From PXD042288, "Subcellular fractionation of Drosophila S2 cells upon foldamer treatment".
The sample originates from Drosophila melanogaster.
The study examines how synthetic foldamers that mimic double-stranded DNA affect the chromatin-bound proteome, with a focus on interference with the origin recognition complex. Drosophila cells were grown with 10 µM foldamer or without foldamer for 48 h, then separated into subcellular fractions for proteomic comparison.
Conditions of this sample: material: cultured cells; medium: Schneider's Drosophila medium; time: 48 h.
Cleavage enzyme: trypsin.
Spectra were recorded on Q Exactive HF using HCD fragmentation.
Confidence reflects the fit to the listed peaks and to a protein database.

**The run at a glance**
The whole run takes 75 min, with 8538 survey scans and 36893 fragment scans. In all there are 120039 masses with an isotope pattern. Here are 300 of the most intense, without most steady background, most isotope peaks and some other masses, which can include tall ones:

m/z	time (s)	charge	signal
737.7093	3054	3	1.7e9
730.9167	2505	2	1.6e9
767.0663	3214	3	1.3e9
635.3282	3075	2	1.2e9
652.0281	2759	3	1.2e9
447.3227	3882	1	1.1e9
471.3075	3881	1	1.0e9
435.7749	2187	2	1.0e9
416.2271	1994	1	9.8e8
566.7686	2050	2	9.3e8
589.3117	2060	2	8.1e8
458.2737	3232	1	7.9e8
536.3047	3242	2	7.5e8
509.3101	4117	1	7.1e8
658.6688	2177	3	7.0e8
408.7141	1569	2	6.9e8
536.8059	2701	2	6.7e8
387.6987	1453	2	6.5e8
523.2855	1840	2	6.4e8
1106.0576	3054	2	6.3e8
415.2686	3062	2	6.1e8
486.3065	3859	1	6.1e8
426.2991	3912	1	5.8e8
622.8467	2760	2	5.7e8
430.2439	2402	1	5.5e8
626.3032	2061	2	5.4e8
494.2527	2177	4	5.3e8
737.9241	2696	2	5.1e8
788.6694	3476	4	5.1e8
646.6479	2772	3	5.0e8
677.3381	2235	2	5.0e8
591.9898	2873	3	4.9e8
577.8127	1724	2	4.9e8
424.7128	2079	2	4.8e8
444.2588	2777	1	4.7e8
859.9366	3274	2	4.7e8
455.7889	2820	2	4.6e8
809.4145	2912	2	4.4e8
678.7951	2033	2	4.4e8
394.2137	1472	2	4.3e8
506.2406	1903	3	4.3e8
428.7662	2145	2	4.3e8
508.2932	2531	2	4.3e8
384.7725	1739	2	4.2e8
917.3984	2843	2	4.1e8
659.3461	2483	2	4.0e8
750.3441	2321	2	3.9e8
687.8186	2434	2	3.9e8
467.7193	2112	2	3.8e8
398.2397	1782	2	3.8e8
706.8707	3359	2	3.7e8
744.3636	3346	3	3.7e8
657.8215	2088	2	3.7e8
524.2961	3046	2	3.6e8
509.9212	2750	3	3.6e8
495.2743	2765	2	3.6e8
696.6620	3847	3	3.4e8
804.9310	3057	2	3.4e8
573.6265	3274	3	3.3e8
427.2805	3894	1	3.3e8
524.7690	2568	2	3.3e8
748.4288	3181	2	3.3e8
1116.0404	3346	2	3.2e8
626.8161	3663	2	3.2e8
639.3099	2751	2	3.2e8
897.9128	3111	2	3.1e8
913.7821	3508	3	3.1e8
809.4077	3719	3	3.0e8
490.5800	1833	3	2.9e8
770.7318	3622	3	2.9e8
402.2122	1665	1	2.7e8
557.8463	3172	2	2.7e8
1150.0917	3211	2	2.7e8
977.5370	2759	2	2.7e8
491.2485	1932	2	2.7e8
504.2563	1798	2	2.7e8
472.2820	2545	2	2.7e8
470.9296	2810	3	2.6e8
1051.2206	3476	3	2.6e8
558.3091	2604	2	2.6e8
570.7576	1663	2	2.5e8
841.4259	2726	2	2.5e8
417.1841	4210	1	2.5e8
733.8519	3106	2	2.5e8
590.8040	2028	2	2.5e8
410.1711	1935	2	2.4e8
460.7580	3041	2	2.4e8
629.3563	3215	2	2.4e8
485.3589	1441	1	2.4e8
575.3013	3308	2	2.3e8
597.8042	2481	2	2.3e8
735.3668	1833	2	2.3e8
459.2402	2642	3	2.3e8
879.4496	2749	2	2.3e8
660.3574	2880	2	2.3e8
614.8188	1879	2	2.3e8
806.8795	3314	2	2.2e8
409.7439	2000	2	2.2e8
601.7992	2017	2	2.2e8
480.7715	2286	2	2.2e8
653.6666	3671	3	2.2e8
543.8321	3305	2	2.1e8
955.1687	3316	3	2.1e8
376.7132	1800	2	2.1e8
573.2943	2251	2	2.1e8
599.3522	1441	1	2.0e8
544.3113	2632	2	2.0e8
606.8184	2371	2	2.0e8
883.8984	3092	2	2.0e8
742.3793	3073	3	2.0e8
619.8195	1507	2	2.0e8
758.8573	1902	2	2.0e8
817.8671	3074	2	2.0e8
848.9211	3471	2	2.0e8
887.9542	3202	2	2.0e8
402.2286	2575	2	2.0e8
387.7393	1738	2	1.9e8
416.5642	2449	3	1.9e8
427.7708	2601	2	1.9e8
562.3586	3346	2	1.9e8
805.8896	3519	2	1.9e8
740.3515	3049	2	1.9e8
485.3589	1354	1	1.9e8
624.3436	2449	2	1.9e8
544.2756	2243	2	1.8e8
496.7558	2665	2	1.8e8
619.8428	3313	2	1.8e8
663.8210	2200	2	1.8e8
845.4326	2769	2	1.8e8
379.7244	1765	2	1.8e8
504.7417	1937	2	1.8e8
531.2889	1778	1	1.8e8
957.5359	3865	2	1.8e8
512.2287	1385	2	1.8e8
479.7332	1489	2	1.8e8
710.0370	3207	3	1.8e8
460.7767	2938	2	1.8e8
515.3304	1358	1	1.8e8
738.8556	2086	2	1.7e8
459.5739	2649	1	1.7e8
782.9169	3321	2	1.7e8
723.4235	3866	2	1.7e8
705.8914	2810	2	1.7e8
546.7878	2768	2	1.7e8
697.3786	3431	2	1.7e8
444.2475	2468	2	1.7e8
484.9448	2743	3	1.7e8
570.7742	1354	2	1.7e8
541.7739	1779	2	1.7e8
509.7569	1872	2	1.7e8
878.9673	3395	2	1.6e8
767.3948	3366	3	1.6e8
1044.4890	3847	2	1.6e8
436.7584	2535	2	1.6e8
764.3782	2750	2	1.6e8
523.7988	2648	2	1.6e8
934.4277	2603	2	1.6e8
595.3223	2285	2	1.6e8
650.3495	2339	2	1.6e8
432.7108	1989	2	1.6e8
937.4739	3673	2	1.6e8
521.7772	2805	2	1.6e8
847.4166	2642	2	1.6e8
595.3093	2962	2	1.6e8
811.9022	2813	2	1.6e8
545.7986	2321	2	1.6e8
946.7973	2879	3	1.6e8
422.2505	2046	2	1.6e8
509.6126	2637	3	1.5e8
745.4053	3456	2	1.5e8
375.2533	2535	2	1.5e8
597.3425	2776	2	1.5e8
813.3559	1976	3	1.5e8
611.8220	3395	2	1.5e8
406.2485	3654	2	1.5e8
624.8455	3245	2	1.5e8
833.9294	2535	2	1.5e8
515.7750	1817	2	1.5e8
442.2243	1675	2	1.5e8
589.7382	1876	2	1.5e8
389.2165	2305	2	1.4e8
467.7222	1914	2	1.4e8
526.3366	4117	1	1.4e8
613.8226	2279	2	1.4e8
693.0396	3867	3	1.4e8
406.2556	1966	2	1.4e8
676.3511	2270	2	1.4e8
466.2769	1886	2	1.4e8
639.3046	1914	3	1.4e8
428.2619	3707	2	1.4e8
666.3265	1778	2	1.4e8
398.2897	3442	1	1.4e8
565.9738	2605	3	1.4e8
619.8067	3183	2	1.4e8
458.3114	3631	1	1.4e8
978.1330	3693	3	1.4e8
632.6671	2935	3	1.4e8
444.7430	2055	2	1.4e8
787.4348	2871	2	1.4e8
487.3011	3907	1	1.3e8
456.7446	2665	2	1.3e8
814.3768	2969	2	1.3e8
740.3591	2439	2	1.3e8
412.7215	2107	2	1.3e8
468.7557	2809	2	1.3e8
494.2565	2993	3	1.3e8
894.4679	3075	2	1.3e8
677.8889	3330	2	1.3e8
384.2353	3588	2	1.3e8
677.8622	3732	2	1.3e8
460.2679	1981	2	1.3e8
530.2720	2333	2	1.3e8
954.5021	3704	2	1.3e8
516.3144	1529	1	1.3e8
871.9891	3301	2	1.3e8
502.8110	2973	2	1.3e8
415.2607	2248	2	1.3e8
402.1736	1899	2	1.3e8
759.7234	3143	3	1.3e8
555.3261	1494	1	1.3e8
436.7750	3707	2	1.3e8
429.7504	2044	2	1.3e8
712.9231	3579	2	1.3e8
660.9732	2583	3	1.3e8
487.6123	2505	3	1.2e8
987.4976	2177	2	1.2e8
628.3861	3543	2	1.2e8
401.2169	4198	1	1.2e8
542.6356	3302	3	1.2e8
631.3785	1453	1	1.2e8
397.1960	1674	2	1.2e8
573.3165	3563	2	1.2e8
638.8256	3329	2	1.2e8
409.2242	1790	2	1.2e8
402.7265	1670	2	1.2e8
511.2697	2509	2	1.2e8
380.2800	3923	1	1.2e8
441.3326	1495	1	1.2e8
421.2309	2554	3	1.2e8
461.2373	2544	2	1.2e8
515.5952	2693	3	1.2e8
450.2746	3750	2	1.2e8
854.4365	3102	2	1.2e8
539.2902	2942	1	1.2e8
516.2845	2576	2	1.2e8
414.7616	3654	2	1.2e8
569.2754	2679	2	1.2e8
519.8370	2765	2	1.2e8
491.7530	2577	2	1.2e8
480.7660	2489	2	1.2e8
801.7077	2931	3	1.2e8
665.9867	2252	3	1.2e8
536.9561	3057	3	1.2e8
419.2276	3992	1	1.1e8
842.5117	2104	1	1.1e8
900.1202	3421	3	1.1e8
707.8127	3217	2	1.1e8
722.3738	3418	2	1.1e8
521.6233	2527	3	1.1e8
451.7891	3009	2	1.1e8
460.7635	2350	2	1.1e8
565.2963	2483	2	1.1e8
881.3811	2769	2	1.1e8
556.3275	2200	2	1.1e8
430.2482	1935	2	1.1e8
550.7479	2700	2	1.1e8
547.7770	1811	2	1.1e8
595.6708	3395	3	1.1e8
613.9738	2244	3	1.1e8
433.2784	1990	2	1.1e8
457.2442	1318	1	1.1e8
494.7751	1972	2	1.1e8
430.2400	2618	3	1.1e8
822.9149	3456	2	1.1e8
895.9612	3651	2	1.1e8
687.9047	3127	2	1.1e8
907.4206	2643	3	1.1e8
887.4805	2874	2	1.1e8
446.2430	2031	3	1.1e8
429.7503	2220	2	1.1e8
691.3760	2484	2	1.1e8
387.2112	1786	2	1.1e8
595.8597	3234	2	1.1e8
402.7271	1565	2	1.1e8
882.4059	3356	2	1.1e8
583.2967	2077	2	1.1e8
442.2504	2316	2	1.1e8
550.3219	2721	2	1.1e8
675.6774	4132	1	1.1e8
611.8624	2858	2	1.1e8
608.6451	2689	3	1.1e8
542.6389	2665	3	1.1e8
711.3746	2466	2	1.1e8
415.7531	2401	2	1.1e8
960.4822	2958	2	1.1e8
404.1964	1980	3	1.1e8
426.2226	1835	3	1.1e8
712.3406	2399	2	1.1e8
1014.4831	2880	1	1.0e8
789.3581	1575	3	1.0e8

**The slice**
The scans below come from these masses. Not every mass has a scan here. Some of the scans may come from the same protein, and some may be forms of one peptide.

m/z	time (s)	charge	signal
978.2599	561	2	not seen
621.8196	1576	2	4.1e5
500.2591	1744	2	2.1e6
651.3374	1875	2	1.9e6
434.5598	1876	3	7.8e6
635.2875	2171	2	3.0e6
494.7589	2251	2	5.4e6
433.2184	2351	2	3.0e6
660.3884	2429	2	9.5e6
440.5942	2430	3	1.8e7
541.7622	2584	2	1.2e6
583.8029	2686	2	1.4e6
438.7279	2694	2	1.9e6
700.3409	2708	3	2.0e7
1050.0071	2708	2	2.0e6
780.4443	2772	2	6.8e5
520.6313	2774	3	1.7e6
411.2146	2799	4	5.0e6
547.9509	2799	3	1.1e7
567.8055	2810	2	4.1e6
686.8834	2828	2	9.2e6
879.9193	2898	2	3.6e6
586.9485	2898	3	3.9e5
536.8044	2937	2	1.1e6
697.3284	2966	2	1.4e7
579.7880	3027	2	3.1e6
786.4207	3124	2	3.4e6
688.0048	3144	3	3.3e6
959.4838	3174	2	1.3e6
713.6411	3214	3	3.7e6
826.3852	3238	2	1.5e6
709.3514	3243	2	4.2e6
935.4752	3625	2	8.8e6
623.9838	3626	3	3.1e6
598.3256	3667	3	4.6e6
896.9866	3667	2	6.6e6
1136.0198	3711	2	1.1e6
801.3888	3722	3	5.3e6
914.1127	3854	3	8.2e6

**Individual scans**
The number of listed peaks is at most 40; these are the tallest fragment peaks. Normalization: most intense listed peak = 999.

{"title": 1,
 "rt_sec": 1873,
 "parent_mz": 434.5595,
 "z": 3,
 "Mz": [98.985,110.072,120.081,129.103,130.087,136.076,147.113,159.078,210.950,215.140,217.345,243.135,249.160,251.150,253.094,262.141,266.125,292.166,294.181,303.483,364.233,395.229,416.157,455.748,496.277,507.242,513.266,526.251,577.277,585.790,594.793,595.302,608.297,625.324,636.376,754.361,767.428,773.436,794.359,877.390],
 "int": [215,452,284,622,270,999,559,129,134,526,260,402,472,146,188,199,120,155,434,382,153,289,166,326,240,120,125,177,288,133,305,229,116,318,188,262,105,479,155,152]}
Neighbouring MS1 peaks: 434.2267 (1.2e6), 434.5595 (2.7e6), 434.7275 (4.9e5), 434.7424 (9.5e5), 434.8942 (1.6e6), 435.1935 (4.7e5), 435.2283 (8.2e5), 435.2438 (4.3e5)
Call: LYDHHQITFK (confidence 0.99)
From: LD44814p (CG11980, Q8MQQ5)
Peak assignments:
110.072 imm. H
120.081 imm. F
129.103 y1-18
130.087 y1-17
136.076 imm. Y
147.113 y1
215.140 internal IT
249.160 a2
253.094 internal DH
266.125 internal HQ
294.181 y2
395.229 y3
416.157 internal YDH
455.748 y7(2+)
513.266 y8(2+)
585.790 y9-18(2+)
594.793 y9(2+)
636.376 y5
773.436 y6
794.359 b6

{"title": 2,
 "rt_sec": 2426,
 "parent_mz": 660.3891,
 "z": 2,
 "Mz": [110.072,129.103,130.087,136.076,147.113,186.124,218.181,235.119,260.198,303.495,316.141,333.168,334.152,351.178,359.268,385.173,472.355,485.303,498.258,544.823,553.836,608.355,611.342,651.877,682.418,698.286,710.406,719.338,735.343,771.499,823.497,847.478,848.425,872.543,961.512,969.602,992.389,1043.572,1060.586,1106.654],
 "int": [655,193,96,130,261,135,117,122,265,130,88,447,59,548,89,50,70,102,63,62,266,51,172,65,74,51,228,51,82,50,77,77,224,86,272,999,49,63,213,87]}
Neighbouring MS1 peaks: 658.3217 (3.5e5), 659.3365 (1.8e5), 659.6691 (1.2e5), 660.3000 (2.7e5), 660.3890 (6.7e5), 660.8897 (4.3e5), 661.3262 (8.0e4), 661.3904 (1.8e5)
Call: NVHPTGEILVLK (confidence 0.99)
From: LD44814p (CG11980, Q8MQQ5)
Peak assignments:
110.072 imm. H
129.103 y1-18
130.087 y1-17
147.113 y1
186.124 a2
235.119 internal HP
260.198 y2
333.168 b3-18
334.152 b3-17
351.178 b3
359.268 y3
385.173 internal PTGE
472.355 y4
485.303 y9(2+)
498.258 internal PTGEI
544.823 y10-18(2+)
553.836 y10(2+)
611.342 internal PTGEIL
651.877 prec-17(2+)
735.343 b7
771.499 y7
848.425 b8
872.543 y8
961.512 b9
969.602 y9
1043.572 b10-17
1060.586 b10
1106.654 y10

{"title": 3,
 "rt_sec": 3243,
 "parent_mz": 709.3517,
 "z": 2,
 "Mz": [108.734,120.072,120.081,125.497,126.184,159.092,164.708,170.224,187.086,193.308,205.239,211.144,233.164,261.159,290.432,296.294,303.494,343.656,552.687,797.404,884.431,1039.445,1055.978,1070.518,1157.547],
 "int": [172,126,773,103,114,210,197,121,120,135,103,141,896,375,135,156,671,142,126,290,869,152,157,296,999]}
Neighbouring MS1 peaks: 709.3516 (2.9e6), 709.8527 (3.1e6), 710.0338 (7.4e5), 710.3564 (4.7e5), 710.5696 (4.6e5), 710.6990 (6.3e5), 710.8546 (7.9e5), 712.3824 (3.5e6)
Call: LFSWSADSTYIK (confidence 0.90)
From: Cytoplasmic aconitate hydratase (C7LA95)
Peak assignments:
120.081 imm. F
159.092 imm. W
233.164 a2
261.159 b2
797.404 y7
884.431 y8
1070.518 y9
1157.547 y10

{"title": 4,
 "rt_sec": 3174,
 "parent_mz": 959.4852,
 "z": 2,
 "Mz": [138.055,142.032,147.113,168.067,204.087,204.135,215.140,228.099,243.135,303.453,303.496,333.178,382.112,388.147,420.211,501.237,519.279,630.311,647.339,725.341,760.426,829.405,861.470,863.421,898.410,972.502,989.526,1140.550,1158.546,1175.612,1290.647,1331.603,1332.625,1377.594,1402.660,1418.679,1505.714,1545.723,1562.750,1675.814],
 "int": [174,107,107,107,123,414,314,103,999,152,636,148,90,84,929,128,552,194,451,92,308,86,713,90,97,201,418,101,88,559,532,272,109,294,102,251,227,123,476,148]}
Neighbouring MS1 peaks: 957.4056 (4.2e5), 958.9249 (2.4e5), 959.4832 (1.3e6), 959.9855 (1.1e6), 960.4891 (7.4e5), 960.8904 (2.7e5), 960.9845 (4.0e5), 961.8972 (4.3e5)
Call: IELGSQDWQTLQVSEGK (confidence 0.99)
From: Cytoplasmic aconitate hydratase (C7LA95)
Peak assignments:
147.113 y1
204.135 y2
215.140 a2
243.135 b2
333.178 y3
388.147 internal GSQD
420.211 y4
519.279 y5
630.311 y6-17
647.339 y6
760.426 y7
861.470 y8
972.502 y9-17
989.526 y9
1158.546 b10
1175.612 y10
1290.647 y11
1545.723 y14-17
1562.750 y14

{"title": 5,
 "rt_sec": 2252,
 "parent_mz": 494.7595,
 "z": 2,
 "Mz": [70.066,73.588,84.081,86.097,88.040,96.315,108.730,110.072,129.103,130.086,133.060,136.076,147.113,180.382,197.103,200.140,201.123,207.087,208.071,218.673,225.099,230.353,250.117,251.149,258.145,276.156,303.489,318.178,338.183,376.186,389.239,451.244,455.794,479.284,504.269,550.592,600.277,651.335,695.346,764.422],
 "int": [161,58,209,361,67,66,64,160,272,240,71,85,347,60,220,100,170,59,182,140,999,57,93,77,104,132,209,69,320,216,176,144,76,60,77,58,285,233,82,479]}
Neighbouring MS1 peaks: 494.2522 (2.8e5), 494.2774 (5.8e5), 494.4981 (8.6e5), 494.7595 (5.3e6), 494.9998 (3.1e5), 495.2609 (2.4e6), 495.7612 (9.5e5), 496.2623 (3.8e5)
Call: SHLFDLEK (confidence 0.99)
From: LD44814p (CG11980, Q8MQQ5)
Peak assignments:
84.081 imm. K-17
86.097 imm. L/I
88.040 imm. D
110.072 imm. H
129.103 y1-18
130.086 y1-17
147.113 y1
197.103 a2
207.087 b2-18
225.099 b2
251.149 internal HL
258.145 y2-18
276.156 y2
338.183 b3
376.186 internal LFD
389.239 y3
451.244 y7(2+)
504.269 y4
600.277 b5
651.335 y5
695.346 b6-18
764.422 y6

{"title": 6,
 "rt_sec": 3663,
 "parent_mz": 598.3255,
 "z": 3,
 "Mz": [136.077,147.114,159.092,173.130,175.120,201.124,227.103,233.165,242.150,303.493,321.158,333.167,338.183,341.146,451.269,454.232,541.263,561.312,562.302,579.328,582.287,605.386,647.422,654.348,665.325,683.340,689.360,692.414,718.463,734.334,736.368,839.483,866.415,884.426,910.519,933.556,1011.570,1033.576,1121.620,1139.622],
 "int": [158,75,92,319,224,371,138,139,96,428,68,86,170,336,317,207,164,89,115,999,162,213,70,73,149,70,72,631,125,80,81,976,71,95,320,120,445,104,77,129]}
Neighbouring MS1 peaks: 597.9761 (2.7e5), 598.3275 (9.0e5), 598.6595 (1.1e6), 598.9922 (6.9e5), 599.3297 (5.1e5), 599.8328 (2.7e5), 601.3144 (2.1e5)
Call: LSPENLQTAFIQIYR (confidence 0.99)
From: LD44814p (CG11980, Q8MQQ5)
Peak assignments:
136.077 imm. Y
173.130 a2
175.120 y1
201.124 b2
227.103 internal PE
242.150 internal LQ
321.158 y2-17
338.183 y2
341.146 internal PEN
451.269 y3
454.232 internal PENL
541.263 b5
561.312 y9-18(2+)
562.302 y4-17
579.328 y4
582.287 internal PENLQ
654.348 b6
683.340 internal PENLQT
692.414 y5
839.483 y6
910.519 y7
1011.570 y8
1121.620 y9-18
1139.622 y9

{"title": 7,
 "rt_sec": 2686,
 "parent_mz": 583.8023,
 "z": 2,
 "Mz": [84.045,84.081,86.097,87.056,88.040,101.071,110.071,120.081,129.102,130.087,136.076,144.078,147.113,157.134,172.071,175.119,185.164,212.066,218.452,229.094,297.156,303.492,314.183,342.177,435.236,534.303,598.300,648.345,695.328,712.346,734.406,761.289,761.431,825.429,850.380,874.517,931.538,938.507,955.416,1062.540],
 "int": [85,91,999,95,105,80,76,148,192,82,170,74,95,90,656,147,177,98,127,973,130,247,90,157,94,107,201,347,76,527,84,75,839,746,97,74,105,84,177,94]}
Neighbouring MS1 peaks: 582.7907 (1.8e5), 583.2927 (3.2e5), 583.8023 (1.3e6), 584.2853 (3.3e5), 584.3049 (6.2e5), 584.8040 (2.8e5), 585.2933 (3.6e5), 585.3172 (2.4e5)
Call: NGGILNYM[Oxidation]IR (confidence 0.99)
From: Cytoplasmic aconitate hydratase (C7LA95)
Peak assignments:
86.097 imm. L/I
87.056 a1
136.076 imm. Y
144.078 a2
172.071 b2
175.119 y1
212.066 b3-17
229.094 b3
314.183 a4
342.177 b4
435.236 y3
534.303 y4-64
598.300 y4
648.345 y5-64
695.328 y5-17
712.346 y5
761.431 y6-64
825.429 y6
874.517 y7-64
931.538 y8-64
938.507 y7

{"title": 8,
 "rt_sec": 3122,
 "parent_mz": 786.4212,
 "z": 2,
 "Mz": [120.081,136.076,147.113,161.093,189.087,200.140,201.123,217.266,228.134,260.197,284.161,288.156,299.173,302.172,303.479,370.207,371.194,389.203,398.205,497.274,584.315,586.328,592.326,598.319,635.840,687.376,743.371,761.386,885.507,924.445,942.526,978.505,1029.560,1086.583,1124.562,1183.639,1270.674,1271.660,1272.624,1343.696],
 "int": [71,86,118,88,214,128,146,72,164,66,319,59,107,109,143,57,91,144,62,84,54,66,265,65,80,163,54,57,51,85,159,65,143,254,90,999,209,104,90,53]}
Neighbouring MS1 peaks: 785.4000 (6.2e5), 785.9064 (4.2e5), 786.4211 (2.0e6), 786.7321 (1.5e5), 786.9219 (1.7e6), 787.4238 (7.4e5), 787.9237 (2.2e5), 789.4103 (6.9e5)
Call: TSLSPGSGVVTYYLK (confidence 0.99)
From: Cytoplasmic aconitate hydratase (C7LA95)
Peak assignments:
136.076 imm. Y
147.113 y1
161.093 a2
189.087 b2
201.123 internal SL
260.197 y2
284.161 b3-18
288.156 internal SLS
302.172 b3
371.194 b4-18
389.203 b4
398.205 internal PGSGV
497.274 internal PGSGVV
586.328 y4
592.326 y11(2+)
635.840 y12(2+)
687.376 y5
885.507 y7
942.526 y8
1029.560 y9
1086.583 y10
1183.639 y11
1270.674 y12

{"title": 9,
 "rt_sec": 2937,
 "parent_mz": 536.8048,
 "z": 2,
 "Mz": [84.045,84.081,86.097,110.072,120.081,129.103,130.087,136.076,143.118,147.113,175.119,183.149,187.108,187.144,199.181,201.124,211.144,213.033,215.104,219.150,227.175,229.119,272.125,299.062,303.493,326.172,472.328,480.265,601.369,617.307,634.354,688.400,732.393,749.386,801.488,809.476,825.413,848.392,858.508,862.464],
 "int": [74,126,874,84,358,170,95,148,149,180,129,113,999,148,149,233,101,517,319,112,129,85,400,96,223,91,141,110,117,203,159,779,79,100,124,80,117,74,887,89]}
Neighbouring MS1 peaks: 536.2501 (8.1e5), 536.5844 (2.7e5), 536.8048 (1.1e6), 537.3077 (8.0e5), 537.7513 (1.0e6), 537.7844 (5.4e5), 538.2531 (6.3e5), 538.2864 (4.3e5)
Call: DVGLSEAIIR (confidence 0.99)
From: Vacuolar fusion protein CCZ1 homolog (Ccz1, Q9VZL5)
Peak assignments:
84.045 imm. E-18
86.097 imm. L/I
175.119 y1
187.108 a2
199.181 internal II-28
201.124 internal LS
215.104 b2
227.175 internal II
272.125 b3
472.328 y4
601.369 y5
688.400 y6
801.488 y7
858.508 y8

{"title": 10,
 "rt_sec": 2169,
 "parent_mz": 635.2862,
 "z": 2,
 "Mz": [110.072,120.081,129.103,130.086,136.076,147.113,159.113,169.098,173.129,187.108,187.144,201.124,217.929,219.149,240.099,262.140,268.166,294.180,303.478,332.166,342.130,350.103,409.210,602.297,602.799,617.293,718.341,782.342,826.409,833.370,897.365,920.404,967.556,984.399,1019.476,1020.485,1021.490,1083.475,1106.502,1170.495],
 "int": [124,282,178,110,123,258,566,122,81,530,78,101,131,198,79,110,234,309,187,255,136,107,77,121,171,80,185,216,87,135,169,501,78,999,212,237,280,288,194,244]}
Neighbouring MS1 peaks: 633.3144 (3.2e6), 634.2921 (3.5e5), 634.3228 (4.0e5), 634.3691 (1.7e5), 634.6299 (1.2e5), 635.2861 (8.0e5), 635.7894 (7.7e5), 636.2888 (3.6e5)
Call: VSVSDM[Oxidation]PEDFK (confidence 0.99)
From: Cytoplasmic aconitate hydratase (C7LA95)
Peak assignments:
120.081 imm. F
129.103 y1-18
130.086 y1-17
147.113 y1
159.113 a2
169.098 b2-18
187.108 b2
268.166 b3-18
294.180 y2
342.130 internal PED
350.103 internal SDM[Oxidation]
409.210 y3
617.293 y5-18
718.341 y6-64
782.342 y6
833.370 y7-64
897.365 y7
920.404 y8-64
984.399 y8
1019.476 y9-64
1020.485 y9-64 isotope
1021.490 y9-64 2nd isotope
1083.475 y9
1106.502 y10-64
1170.495 y10

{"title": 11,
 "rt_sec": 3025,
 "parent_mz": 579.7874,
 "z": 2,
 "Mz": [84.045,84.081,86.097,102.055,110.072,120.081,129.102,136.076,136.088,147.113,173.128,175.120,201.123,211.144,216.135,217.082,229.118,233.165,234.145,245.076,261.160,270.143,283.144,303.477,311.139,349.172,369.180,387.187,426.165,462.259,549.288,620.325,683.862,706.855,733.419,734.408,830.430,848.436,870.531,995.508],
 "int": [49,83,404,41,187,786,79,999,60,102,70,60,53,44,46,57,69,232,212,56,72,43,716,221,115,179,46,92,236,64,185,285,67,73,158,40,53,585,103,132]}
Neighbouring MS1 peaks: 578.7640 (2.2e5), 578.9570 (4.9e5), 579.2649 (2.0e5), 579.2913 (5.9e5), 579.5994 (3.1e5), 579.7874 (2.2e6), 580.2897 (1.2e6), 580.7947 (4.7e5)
Call: YFDLASIDSK (confidence 0.99)
From: Cytoplasmic aconitate hydratase (C7LA95)
Peak assignments:
84.081 imm. K-17
86.097 imm. L/I
120.081 imm. F
129.102 y1-18
136.076 imm. Y
147.113 y1
173.128 internal SI-28
201.123 internal SI
216.135 y2-18
229.118 internal DL
234.145 y2
283.144 a2
311.139 b2
349.172 y3
387.187 internal DLAS
426.165 b3
462.259 y4
549.288 y5
620.325 y6
830.430 y8-18
848.436 y8
995.508 y9

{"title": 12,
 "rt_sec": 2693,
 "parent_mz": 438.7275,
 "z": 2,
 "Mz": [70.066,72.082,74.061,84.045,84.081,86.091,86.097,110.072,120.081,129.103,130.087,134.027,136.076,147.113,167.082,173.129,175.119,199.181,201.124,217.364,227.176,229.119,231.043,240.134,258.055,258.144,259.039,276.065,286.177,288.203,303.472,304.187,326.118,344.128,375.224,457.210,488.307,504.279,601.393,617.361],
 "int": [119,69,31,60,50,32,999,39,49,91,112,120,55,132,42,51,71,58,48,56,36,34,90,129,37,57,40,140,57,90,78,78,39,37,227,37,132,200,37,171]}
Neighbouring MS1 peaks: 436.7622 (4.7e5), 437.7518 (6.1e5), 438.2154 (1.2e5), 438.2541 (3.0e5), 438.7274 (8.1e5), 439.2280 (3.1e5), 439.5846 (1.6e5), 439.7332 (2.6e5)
Call: C[+58.0055]NILDLK (confidence 0.75)
From: Augmin complex subunit dgt5 (dgt5, Q7K4B4), if the peptide is right
Peak assignments:
84.081 imm. K-17
86.097 imm. L/I
129.103 y1-18
130.087 y1-17
134.027 a1
147.113 y1
199.181 internal IL-28
201.124 internal LD-28
227.176 internal IL
229.119 internal LD
258.055 b2-18
259.039 b2-17
276.065 b2
375.224 y3
488.307 y4
601.393 y5

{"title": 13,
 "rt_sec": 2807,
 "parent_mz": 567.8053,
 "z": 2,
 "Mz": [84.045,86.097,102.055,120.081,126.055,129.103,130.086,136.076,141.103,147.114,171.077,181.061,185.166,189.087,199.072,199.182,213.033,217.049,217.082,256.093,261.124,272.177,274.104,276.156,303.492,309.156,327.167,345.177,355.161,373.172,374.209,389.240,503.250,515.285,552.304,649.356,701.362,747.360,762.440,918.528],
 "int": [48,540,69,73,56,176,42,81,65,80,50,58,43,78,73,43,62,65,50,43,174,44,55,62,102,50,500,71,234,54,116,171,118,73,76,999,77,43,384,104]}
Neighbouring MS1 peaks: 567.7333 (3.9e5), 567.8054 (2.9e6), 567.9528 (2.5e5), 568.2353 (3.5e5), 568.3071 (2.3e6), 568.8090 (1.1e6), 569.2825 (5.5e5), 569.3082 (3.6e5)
Call: ESGVIPYLEK (confidence 0.99)
From: Cytoplasmic aconitate hydratase (C7LA95)
Peak assignments:
84.045 imm. E-18
86.097 imm. L/I
102.055 a1
129.103 y1-18
130.086 y1-17
136.076 imm. Y
147.114 y1
189.087 a2
199.072 b2-18
217.082 b2
256.093 b3-18
261.124 internal PY
274.104 b3
276.156 y2
345.177 a4
355.161 b4-18
373.172 b4
374.209 internal IPY
389.240 y3
503.250 internal PYLE
552.304 y4
649.356 y5
762.440 y6
918.528 y8

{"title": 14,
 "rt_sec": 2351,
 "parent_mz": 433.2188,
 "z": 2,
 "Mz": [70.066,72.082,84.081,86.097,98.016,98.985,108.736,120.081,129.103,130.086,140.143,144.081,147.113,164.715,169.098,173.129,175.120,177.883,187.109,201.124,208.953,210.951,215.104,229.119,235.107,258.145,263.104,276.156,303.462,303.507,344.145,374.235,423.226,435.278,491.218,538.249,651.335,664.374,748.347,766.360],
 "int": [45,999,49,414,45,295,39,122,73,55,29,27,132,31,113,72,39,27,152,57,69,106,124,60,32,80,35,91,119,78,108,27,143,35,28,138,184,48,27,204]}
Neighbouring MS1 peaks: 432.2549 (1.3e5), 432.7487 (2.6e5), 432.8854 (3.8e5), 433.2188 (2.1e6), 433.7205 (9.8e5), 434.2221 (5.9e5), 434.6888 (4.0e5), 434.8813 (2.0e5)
Call: VDIDFEK (confidence 0.99)
From: Cytoplasmic aconitate hydratase (C7LA95)
Peak assignments:
72.082 imm. V
84.081 imm. K-17
86.097 imm. L/I
120.081 imm. F
129.103 y1-18
130.086 y1-17
147.113 y1
187.109 a2
201.124 internal DI-28
215.104 b2
229.119 internal DI
235.107 internal DF-28
258.145 y2-18
263.104 internal DF
276.156 y2
344.145 internal DID
423.226 y3
491.218 internal DIDF
538.249 y4
651.335 y5
748.347 y6-18
766.360 y6

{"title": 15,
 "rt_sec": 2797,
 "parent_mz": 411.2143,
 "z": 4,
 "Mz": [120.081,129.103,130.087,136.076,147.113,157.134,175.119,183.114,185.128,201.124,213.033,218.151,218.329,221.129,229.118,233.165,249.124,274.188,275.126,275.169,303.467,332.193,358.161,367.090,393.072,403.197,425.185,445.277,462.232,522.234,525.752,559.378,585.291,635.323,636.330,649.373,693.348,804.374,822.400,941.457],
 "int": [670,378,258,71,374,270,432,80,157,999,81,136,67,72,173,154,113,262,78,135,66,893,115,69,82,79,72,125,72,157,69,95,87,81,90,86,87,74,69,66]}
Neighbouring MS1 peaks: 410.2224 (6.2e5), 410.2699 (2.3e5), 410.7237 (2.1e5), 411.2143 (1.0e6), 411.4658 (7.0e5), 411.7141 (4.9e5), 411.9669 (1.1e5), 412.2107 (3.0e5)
Call: DLEFIHHTGFIGGAK (confidence 0.99)
From: LD44814p (CG11980, Q8MQQ5)
Peak assignments:
120.081 imm. F
129.103 y1-18
130.087 y1-17
147.113 y1
201.124 a2
218.151 y2
229.118 b2
275.126 internal HH
275.169 y3
332.193 y4
358.161 b3
445.277 y5
525.752 b9(2+)
649.373 y7

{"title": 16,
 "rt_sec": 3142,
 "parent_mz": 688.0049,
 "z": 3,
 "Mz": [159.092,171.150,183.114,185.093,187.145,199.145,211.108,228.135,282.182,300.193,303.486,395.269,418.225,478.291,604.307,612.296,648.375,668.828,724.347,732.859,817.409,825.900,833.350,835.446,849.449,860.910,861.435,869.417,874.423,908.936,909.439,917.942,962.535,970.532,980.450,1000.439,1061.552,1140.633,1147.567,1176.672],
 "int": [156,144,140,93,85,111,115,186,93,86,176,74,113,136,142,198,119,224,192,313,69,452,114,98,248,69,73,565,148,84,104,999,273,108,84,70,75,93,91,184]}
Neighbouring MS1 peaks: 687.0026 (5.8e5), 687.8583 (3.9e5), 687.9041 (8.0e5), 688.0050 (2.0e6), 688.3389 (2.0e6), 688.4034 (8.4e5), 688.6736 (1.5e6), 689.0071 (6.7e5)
Call: LNPSWQETGVDIEDRFR (confidence 0.99)
From: LD44814p (CG11980, Q8MQQ5)
Peak assignments:
159.092 imm. W
185.093 internal PS
211.108 b2-17
228.135 b2
418.225 y6(2+)
478.291 y3
604.307 y10(2+)
612.296 y15(3+)
668.828 y11(2+)
724.347 y12-17(2+)
732.859 y12(2+)
825.900 y13(2+)
835.446 y6
860.910 y14-17(2+)
869.417 y14(2+)
908.936 y15-18(2+)
909.439 y15-18(2+) isotope
917.942 y15(2+)
Probably co-isolated: VVTIISNPLQYK (2+), giving b2 199.145, b3 300.193, y5 648.375, y7 849.449, y8 962.535, y10 1176.672

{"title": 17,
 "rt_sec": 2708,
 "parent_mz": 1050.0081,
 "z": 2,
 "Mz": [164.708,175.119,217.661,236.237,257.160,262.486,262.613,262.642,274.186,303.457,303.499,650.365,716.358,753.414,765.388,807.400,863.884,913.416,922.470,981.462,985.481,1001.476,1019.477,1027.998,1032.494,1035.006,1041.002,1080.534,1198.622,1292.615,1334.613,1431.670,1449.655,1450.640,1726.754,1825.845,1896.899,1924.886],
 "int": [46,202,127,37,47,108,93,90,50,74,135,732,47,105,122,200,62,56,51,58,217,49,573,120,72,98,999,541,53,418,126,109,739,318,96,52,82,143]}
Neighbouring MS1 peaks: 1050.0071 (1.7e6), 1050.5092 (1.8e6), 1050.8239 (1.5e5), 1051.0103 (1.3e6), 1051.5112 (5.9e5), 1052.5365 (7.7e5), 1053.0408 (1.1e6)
Call: ETFSSVRPDVSEDYNVVR (confidence 0.99)
From: LD44814p (CG11980, Q8MQQ5)
Peak assignments:
175.119 y1
257.160 y2-17
274.186 y2
650.365 y5
716.358 y12-17(2+)
765.388 y6
807.400 b7
863.884 b15(2+)
913.416 b16(2+)
981.462 y8
985.481 y17(2+)
1001.476 b9-18
1019.477 b9
1041.002 prec-18(2+)
1080.534 y9
1292.615 y11
1334.613 b12
1431.670 y12-17
1449.655 b13
1726.754 b15
1825.845 b16
1896.899 a17
1924.886 b17

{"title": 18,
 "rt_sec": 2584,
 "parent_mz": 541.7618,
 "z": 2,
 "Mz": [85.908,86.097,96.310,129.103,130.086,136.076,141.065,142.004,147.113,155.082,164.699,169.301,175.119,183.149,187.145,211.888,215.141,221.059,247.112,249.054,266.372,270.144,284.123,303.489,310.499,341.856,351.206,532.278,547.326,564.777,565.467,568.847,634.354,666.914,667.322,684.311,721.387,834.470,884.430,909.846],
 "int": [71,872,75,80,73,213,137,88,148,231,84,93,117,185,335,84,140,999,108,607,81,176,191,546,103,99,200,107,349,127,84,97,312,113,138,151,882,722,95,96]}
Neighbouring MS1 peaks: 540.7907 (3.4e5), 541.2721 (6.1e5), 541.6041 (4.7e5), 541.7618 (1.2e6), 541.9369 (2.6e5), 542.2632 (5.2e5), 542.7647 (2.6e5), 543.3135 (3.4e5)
Call: SC[+58.0055]LSSPVGFK (confidence 0.90)
From: Cytoplasmic aconitate hydratase (C7LA95)
Peak assignments:
86.097 imm. L/I
129.103 y1-18
130.086 y1-17
147.113 y1
221.059 a2
249.054 b2
351.206 y3
547.326 y5
634.354 y6
721.387 y7
834.470 y8

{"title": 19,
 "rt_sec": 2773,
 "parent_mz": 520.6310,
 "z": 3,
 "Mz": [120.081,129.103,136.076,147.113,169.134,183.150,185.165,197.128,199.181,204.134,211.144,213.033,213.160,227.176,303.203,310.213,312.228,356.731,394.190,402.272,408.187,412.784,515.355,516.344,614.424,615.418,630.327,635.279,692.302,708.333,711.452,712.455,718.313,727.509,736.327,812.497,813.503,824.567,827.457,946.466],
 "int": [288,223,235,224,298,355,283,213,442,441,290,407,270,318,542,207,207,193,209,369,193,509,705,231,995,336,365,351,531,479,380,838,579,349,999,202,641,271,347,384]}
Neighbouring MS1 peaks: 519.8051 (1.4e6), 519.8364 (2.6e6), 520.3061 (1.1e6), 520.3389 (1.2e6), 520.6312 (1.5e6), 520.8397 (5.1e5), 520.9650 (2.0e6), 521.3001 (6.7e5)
Call: YREEGTPLVLVVGK (confidence 0.99)
From: Cytoplasmic aconitate hydratase (C7LA95)
Peak assignments:
129.103 y1-18
136.076 imm. Y
147.113 y1
183.150 internal PL-28
185.165 internal LV-28
204.134 y2
211.144 internal PL
213.160 internal LV
303.203 y3
310.213 internal PLV
312.228 internal VLV
402.272 y4
408.187 b7-18(2+)
412.784 y8(2+)
515.355 y5
614.424 y6
635.279 b5
708.333 a6
718.313 b6-18
727.509 y7
736.327 b6
824.567 y8
946.466 b8

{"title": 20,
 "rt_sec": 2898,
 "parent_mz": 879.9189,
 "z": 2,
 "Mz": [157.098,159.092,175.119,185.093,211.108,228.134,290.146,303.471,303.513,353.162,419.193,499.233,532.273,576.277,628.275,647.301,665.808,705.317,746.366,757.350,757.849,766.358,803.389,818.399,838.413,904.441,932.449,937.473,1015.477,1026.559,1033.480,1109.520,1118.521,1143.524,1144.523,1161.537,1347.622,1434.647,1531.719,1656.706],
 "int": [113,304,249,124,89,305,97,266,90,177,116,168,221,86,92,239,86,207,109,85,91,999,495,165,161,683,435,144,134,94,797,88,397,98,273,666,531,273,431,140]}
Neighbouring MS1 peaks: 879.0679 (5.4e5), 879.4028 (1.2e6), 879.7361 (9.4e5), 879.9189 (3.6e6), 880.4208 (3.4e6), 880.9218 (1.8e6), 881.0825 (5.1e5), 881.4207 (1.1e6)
Against scan 16, the neutral mass is about 303.17 Da lighter. The peaks in common include scan 16's b2. Shifted by that mass, divided by the ion's charge: that scan's y3 to 175.119 (y1 here), y6 to 532.273 (y4 here), y15(2+) to 766.358 (y13(2+) here).
Call: LNPSWQETGVDIEDR (confidence 0.99)
From: LD44814p (CG11980, Q8MQQ5)
Peak assignments:
157.098 internal GV
159.092 imm. W
175.119 y1
185.093 internal PS
211.108 b2-17
228.134 b2
290.146 y2
419.193 y3
499.233 internal PSWQ
532.273 y4
628.275 internal PSWQE
647.301 y5
665.808 y11-17(2+)
746.366 y6
757.350 y13-18(2+)
757.849 y13-17(2+)
766.358 y13(2+)
803.389 y7
904.441 y8
1015.477 y9-18
1033.480 y9
1143.524 y10-18
1144.523 y10-17
1161.537 y10
1347.622 y11
1434.647 y12
1531.719 y13

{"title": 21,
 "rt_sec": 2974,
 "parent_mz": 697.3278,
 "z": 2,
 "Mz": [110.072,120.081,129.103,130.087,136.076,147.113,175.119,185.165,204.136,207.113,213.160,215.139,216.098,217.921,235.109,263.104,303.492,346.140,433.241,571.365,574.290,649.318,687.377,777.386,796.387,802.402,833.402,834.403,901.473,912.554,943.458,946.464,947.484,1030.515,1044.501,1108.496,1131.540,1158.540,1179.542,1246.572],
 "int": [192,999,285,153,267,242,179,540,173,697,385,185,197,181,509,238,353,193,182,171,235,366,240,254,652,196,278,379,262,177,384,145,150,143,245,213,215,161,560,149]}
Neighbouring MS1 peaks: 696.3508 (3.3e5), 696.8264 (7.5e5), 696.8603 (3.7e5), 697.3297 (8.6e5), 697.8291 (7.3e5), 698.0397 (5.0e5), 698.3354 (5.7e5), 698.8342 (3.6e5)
Call: FDTEVDITYYK (confidence 0.99)
From: Cytoplasmic aconitate hydratase (C7LA95)
Peak assignments:
120.081 imm. F
129.103 y1-18
130.087 y1-17
136.076 imm. Y
147.113 y1
235.109 a2
263.104 b2
346.140 b3-18
574.290 y4
687.377 y5
802.402 y6
901.473 y7
1030.515 y8
1246.572 y10

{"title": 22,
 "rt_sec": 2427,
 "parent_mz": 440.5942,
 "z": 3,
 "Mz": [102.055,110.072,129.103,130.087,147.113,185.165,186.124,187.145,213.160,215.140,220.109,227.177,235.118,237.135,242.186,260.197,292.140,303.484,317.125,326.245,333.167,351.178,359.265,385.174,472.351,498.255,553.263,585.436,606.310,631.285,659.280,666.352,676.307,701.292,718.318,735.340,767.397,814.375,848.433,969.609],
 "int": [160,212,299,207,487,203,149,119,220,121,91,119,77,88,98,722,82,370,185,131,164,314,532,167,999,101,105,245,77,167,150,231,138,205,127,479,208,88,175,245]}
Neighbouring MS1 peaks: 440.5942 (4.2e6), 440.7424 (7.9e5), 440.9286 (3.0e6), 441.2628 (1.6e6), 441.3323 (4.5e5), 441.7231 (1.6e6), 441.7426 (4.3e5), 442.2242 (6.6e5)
The same neutral mass as scan 2, in a different charge state and at about the same time. Recurring here: scan 2's b3, b7, b8, y1, y2, y3, y4 and y9.
Call: NVHPTGEILVLK (confidence 0.99)
From: LD44814p (CG11980, Q8MQQ5)
Peak assignments:
102.055 imm. E
110.072 imm. H
129.103 y1-18
130.087 y1-17
147.113 y1
185.165 internal LV-28
186.124 a2
213.160 internal LV
227.177 internal IL
235.118 internal HP
237.135 internal VH
242.186 y2-18
260.197 y2
326.245 internal ILV
333.167 b3-18
351.178 b3
359.265 y3
385.174 internal PTGE
472.351 y4
498.255 internal PTGEI
585.436 y5
606.310 b6
718.318 b7-17
735.340 b7
848.433 b8
969.609 y9

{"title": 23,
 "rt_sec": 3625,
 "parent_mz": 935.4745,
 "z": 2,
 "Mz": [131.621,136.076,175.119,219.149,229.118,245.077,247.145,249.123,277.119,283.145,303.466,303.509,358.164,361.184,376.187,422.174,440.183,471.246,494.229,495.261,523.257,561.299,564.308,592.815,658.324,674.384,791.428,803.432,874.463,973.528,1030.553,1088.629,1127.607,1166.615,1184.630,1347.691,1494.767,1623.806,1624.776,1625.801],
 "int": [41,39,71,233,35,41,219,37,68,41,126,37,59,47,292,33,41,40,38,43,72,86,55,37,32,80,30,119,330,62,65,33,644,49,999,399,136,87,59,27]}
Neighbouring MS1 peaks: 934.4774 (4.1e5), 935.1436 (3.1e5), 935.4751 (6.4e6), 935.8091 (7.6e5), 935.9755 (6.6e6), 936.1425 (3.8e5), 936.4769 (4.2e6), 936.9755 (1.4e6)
Call: FVEFYGPGVAELSIADR (confidence 0.99)
From: Cytoplasmic aconitate hydratase (C7LA95)
Peak assignments:
136.076 imm. Y
175.119 y1
219.149 a2
229.118 internal VE
247.145 b2
249.123 internal EF-28
277.119 internal EF
361.184 y3
376.187 b3
422.174 internal EFY-18
440.183 internal EFY
495.261 a4
523.257 b4
561.299 y5
564.308 y11(2+)
592.815 y12(2+)
674.384 y6
803.432 y7
874.463 y8
973.528 y9
1030.553 y10
1127.607 y11
1166.615 y12-18
1184.630 y12
1347.691 y13
1494.767 y14
1623.806 y15
Probably co-isolated: DELIVEGNDIESVSGSAALIQQSTTVK (3+), giving b2 245.077, b3 358.164, b4 471.246, y7 791.428, y10 1088.629

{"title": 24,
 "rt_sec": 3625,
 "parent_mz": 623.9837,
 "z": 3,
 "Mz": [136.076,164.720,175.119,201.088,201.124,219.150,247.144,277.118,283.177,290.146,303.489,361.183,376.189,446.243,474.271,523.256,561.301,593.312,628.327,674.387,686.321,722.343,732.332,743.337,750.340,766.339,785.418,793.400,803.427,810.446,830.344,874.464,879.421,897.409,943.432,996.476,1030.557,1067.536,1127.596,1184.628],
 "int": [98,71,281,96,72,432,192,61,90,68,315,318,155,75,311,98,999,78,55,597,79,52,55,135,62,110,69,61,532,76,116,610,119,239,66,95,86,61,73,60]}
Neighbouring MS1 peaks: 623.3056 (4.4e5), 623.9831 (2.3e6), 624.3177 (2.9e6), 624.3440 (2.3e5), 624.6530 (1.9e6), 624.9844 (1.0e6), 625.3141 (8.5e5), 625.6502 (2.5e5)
Same neutral mass as scan 23, at another charge and at about the same time. Shared peaks include scan 23's y3, y5, y6, y7, y8, y10, y11 and y12.
Call: FVEFYGPGVAELSIADR (confidence 0.99)
From: Cytoplasmic aconitate hydratase (C7LA95)
Peak assignments:
136.076 imm. Y
175.119 y1
201.088 internal AE
201.124 internal LS
219.150 a2
247.144 b2
277.118 internal EF
290.146 y2
361.183 y3
376.189 b3
474.271 y4
523.256 b4
561.301 y5
674.387 y6
686.321 b5
743.337 b6
785.418 y7-18
803.427 y7
874.464 y8
897.409 b8
996.476 b9
1030.557 y10
1067.536 b10
1127.596 y11
1184.628 y12

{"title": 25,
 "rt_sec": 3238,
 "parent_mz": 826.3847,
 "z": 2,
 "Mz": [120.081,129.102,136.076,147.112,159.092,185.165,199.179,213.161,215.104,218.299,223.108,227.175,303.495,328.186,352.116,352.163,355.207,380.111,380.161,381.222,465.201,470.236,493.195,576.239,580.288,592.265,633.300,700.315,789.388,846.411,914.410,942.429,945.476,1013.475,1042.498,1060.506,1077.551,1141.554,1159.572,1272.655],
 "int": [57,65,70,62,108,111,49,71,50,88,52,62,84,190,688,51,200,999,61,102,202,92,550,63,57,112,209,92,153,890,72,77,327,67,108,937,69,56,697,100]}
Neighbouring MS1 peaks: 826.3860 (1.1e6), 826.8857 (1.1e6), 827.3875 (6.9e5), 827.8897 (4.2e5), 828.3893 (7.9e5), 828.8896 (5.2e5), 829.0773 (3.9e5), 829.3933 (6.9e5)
Call: C[+47.9847]DIIVDVGGVYDHAK (confidence 0.40)
From: LD44814p (CG11980, Q8MQQ5), if the peptide is right
Peak assignments:
129.102 y1-18
136.076 imm. Y
147.112 y1
185.165 internal IV-28
199.179 internal II-28
213.161 internal IV
215.104 internal VD
227.175 internal II
328.186 internal IVD
352.116 a3
355.207 y3
380.111 b3
465.201 a4
470.236 y4
493.195 b4
580.288 y11(2+)
592.265 b5
633.300 y5
789.388 y7
846.411 y8
945.476 y9
1042.498 y10-18
1060.506 y10
1141.554 y11-18
1159.572 y11
1272.655 y12

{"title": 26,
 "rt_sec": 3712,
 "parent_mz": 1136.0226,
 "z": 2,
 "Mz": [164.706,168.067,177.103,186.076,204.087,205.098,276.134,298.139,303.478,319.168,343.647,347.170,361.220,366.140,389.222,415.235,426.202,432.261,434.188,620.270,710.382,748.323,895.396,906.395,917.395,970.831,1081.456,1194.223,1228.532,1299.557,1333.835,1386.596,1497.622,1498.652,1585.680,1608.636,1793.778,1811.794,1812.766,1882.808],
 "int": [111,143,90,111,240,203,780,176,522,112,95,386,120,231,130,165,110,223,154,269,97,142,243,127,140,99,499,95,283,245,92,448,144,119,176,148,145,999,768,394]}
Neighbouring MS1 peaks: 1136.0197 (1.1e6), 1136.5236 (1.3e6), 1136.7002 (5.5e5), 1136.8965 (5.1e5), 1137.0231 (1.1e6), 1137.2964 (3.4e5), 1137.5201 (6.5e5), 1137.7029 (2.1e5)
Call: GFAIAPEAQSAFGEFQWDDGK (confidence 0.99)
From: Cytoplasmic aconitate hydratase (C7LA95)
Peak assignments:
177.103 a2
205.098 b2
276.134 b3
298.139 internal APE
389.222 b4
426.202 internal PEAQ
434.188 y4
620.270 y5
748.323 y6
895.396 y7
906.395 y16(2+)
1081.456 y9
1228.532 y10
1299.557 y11
1386.596 y12
1497.622 y13-17
1585.680 y14
1793.778 y16-18
1811.794 y16
1882.808 y17

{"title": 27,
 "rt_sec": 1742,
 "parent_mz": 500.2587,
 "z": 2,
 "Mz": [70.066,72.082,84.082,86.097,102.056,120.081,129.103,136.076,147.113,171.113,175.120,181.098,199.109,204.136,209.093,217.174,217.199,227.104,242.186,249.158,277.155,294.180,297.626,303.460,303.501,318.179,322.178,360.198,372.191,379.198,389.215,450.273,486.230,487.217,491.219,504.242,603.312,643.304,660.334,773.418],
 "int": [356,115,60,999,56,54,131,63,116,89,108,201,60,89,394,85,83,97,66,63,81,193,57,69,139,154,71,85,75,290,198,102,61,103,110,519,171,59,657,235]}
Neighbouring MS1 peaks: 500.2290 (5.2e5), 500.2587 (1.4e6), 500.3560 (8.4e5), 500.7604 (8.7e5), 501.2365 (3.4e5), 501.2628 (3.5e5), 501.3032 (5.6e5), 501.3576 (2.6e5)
Call: EPLGVDANGK (confidence 0.99)
From: Cytoplasmic aconitate hydratase (C7LA95)
Peak assignments:
70.066 imm. P
72.082 imm. V
84.082 imm. K-17
86.097 imm. L/I
102.056 a1
129.103 y1-18
147.113 y1
171.113 internal LG
199.109 a2
204.136 y2
209.093 b2-18
227.104 b2
318.179 y3
322.178 b3-18
372.191 y4-17
379.198 b4-18
389.215 y4
486.230 y5-18
487.217 y5-17
504.242 y5
603.312 y6
643.304 y7-17
660.334 y7
773.418 y8

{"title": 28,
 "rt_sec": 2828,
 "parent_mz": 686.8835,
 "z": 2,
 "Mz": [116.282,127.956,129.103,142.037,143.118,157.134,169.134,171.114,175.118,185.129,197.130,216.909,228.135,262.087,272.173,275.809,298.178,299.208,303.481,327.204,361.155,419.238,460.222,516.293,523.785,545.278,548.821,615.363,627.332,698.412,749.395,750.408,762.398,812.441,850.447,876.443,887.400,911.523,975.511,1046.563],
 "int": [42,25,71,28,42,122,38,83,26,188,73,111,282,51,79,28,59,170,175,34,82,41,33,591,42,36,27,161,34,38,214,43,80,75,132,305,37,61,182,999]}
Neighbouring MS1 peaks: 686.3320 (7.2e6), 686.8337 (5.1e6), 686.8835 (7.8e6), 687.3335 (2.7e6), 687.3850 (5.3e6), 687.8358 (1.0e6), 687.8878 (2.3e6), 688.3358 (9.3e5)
Call: VAGVPVTPGSYLGR (confidence 0.90)
From: LD44814p (CG11980, Q8MQQ5)
Peak assignments:
143.118 a2
171.114 b2
175.118 y1
228.135 b3
298.178 internal PVT
299.208 a4
327.204 b4
523.785 y10(2+)
749.395 y7
850.447 y8
1046.563 y10

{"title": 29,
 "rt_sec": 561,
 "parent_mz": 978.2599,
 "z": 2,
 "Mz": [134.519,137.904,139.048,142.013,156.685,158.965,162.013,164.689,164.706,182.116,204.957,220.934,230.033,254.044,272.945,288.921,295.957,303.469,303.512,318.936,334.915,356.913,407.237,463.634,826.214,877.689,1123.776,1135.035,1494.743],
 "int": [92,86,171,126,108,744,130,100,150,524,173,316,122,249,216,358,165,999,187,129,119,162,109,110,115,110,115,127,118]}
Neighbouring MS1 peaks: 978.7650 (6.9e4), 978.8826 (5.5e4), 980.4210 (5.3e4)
Call: unidentified

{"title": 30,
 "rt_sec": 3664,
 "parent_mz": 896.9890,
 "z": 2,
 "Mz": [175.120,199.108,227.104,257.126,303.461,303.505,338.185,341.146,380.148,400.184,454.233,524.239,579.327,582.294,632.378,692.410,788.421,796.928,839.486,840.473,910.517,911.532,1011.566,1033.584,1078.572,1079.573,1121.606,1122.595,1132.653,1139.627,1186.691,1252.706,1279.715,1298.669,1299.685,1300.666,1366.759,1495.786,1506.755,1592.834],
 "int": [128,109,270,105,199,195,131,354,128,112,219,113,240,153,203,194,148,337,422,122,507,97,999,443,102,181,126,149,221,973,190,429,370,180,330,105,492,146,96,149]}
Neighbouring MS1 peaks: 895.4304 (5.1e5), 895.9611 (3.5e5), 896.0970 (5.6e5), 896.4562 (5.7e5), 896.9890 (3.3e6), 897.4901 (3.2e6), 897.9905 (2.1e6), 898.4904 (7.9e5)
Same neutral mass as scan 6, at another charge and at about the same time. Shared peaks include that scan's y1, y2, y4, y5, y6, y7, y8 and y9.
Call: LSPENLQTAFIQIYR (confidence 0.90)
From: LD44814p (CG11980, Q8MQQ5)
Peak assignments:
175.120 y1
199.108 internal PE-28
227.104 internal PE
338.185 y2
341.146 internal PEN
454.233 internal PENL
524.239 b5-17
579.327 y4
582.294 internal PENLQ
692.410 y5
788.421 y13-17(2+)
796.928 y13(2+)
839.486 y6
910.517 y7
1011.566 y8
1121.606 y9-18
1122.595 y9-17
1139.627 y9
1252.706 y10
1366.759 y11
1495.786 y12
1592.834 y13

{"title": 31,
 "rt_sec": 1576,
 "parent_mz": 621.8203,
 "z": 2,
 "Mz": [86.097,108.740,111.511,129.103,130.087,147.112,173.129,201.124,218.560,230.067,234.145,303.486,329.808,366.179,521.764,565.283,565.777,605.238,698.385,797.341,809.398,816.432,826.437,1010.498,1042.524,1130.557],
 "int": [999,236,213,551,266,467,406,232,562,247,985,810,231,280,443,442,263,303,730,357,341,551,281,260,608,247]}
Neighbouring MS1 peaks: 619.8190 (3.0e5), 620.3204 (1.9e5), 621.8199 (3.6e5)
Call: LSSEQHDLVSK (confidence 0.99)
From: Poly(U)-binding-splicing factor hfp (hfp, Q8T6B9)
Peak assignments:
86.097 imm. L/I
129.103 y1-18
130.087 y1-17
147.112 y1
173.129 a2
201.124 b2
234.145 y2
366.179 internal HDL
521.764 y9(2+)
565.283 y10(2+)
698.385 y6
797.341 b7
826.437 y7
1042.524 y9

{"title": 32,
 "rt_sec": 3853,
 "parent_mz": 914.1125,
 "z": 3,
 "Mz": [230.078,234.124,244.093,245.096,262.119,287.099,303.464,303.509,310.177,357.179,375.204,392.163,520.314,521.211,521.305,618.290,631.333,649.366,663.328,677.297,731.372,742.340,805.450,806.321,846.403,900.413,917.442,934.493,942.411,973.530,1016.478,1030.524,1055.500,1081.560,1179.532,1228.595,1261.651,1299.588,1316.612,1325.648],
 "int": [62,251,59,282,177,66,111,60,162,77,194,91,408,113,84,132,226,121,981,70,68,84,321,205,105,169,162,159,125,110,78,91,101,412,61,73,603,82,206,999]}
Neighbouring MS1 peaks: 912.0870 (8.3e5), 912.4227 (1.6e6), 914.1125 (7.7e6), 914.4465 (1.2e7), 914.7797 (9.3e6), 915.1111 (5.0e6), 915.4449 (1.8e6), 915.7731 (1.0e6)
Call: NFINELDAIDNGVPM[Oxidation]FEGVEPIYK (confidence 0.99)
From: LD44814p (CG11980, Q8MQQ5)
Peak assignments:
230.078 internal DN
234.124 a2
244.093 internal NE
245.096 b2-17
262.119 b2
287.099 internal DNG
310.177 y2
357.179 internal INE
375.204 b3
392.163 internal PM[Oxidation]F
520.314 y4
521.211 internal PM[Oxidation]FE
618.290 b5
631.333 y11-64(2+)
663.328 y11(2+)
677.297 internal PM[Oxidation]FEGV
731.372 b6
805.450 y7
846.403 b7
900.413 b8-17
917.442 b8
934.493 y8
1030.524 b9
1081.560 y9
1228.595 y10
1261.651 y11-64
1299.588 b12-17
1316.612 b12
1325.648 y11

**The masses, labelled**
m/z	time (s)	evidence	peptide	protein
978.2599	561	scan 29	no label	-
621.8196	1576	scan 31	LSSEQHDLVSK	hfp
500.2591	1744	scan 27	EPLGVDANGK	Cytoplasmic aconitate hydratase (C7LA95)
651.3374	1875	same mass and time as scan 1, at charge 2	LYDHHQITFK	LD44814p (Q8MQQ5)
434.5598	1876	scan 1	LYDHHQITFK	LD44814p (Q8MQQ5)
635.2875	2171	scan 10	VSVSDM[Oxidation]PEDFK	Cytoplasmic aconitate hydratase (C7LA95)
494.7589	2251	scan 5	SHLFDLEK	LD44814p (Q8MQQ5)
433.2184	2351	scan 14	VDIDFEK	Cytoplasmic aconitate hydratase (C7LA95)
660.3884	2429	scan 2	NVHPTGEILVLK	LD44814p (Q8MQQ5)
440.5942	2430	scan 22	NVHPTGEILVLK	LD44814p (Q8MQQ5)
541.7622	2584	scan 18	SC[+58.0055]LSSPVGFK	Cytoplasmic aconitate hydratase (C7LA95)
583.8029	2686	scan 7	NGGILNYM[Oxidation]IR	Cytoplasmic aconitate hydratase (C7LA95)
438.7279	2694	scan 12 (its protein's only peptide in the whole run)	C[+58.0055]NILDLK (uncertain)	dgt5, if the peptide is right (rests on one peptide)
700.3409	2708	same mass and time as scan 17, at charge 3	ETFSSVRPDVSEDYNVVR	LD44814p (Q8MQQ5)
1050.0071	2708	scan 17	ETFSSVRPDVSEDYNVVR	LD44814p (Q8MQQ5)
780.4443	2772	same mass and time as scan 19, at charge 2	YREEGTPLVLVVGK	Cytoplasmic aconitate hydratase (C7LA95)
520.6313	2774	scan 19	YREEGTPLVLVVGK	Cytoplasmic aconitate hydratase (C7LA95)
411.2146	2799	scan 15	DLEFIHHTGFIGGAK	LD44814p (Q8MQQ5)
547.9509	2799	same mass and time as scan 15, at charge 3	DLEFIHHTGFIGGAK	LD44814p (Q8MQQ5)
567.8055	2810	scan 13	ESGVIPYLEK	Cytoplasmic aconitate hydratase (C7LA95)
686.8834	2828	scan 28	VAGVPVTPGSYLGR	LD44814p (Q8MQQ5)
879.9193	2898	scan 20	LNPSWQETGVDIEDR	LD44814p (Q8MQQ5)
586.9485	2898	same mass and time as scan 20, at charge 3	LNPSWQETGVDIEDR	LD44814p (Q8MQQ5)
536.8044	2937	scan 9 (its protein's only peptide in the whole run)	DVGLSEAIIR	Ccz1 (rests on one peptide)
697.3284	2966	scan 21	FDTEVDITYYK	Cytoplasmic aconitate hydratase (C7LA95)
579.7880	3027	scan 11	YFDLASIDSK	Cytoplasmic aconitate hydratase (C7LA95)
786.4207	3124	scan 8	TSLSPGSGVVTYYLK	Cytoplasmic aconitate hydratase (C7LA95)
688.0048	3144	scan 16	LNPSWQETGVDIEDRFR	LD44814p (Q8MQQ5)
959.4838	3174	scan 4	IELGSQDWQTLQVSEGK	Cytoplasmic aconitate hydratase (C7LA95)
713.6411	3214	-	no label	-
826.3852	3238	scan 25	C[+47.9847]DIIVDVGGVYDHAK (only a guess)	LD44814p (Q8MQQ5), if the peptide is right
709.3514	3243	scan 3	LFSWSADSTYIK	Cytoplasmic aconitate hydratase (C7LA95)
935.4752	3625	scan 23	FVEFYGPGVAELSIADR	Cytoplasmic aconitate hydratase (C7LA95)
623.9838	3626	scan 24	FVEFYGPGVAELSIADR	Cytoplasmic aconitate hydratase (C7LA95)
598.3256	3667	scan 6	LSPENLQTAFIQIYR	LD44814p (Q8MQQ5)
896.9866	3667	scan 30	LSPENLQTAFIQIYR	LD44814p (Q8MQQ5)
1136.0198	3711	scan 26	GFAIAPEAQSAFGEFQWDDGK	Cytoplasmic aconitate hydratase (C7LA95)
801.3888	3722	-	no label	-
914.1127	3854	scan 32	NFINELDAIDNGVPM[Oxidation]FEGVEPIYK	LD44814p (Q8MQQ5)

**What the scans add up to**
- Scans 1, 2, 5, 6, 15, 16, 17, 20, 22, 28, 30 and 32: 10 peptides of LD44814p (CG11980, Q8MQQ5). These scans cover residues 87-114, 142-180, 192-208, 245-256, 263-270, 291-304 and 327-341 of its 360 residues. Scan 25 may belong here too.
- Scans 3, 4, 7, 8, 10, 11, 13, 14, 18, 19, 21, 23, 24, 26 and 27: 14 peptides of Cytoplasmic aconitate hydratase (C7LA95). These scans cover residues 56-65, 319-335, 422-463, 512-536, 609-625, 659-687, 802-815 and 908-928 of its 932 residues.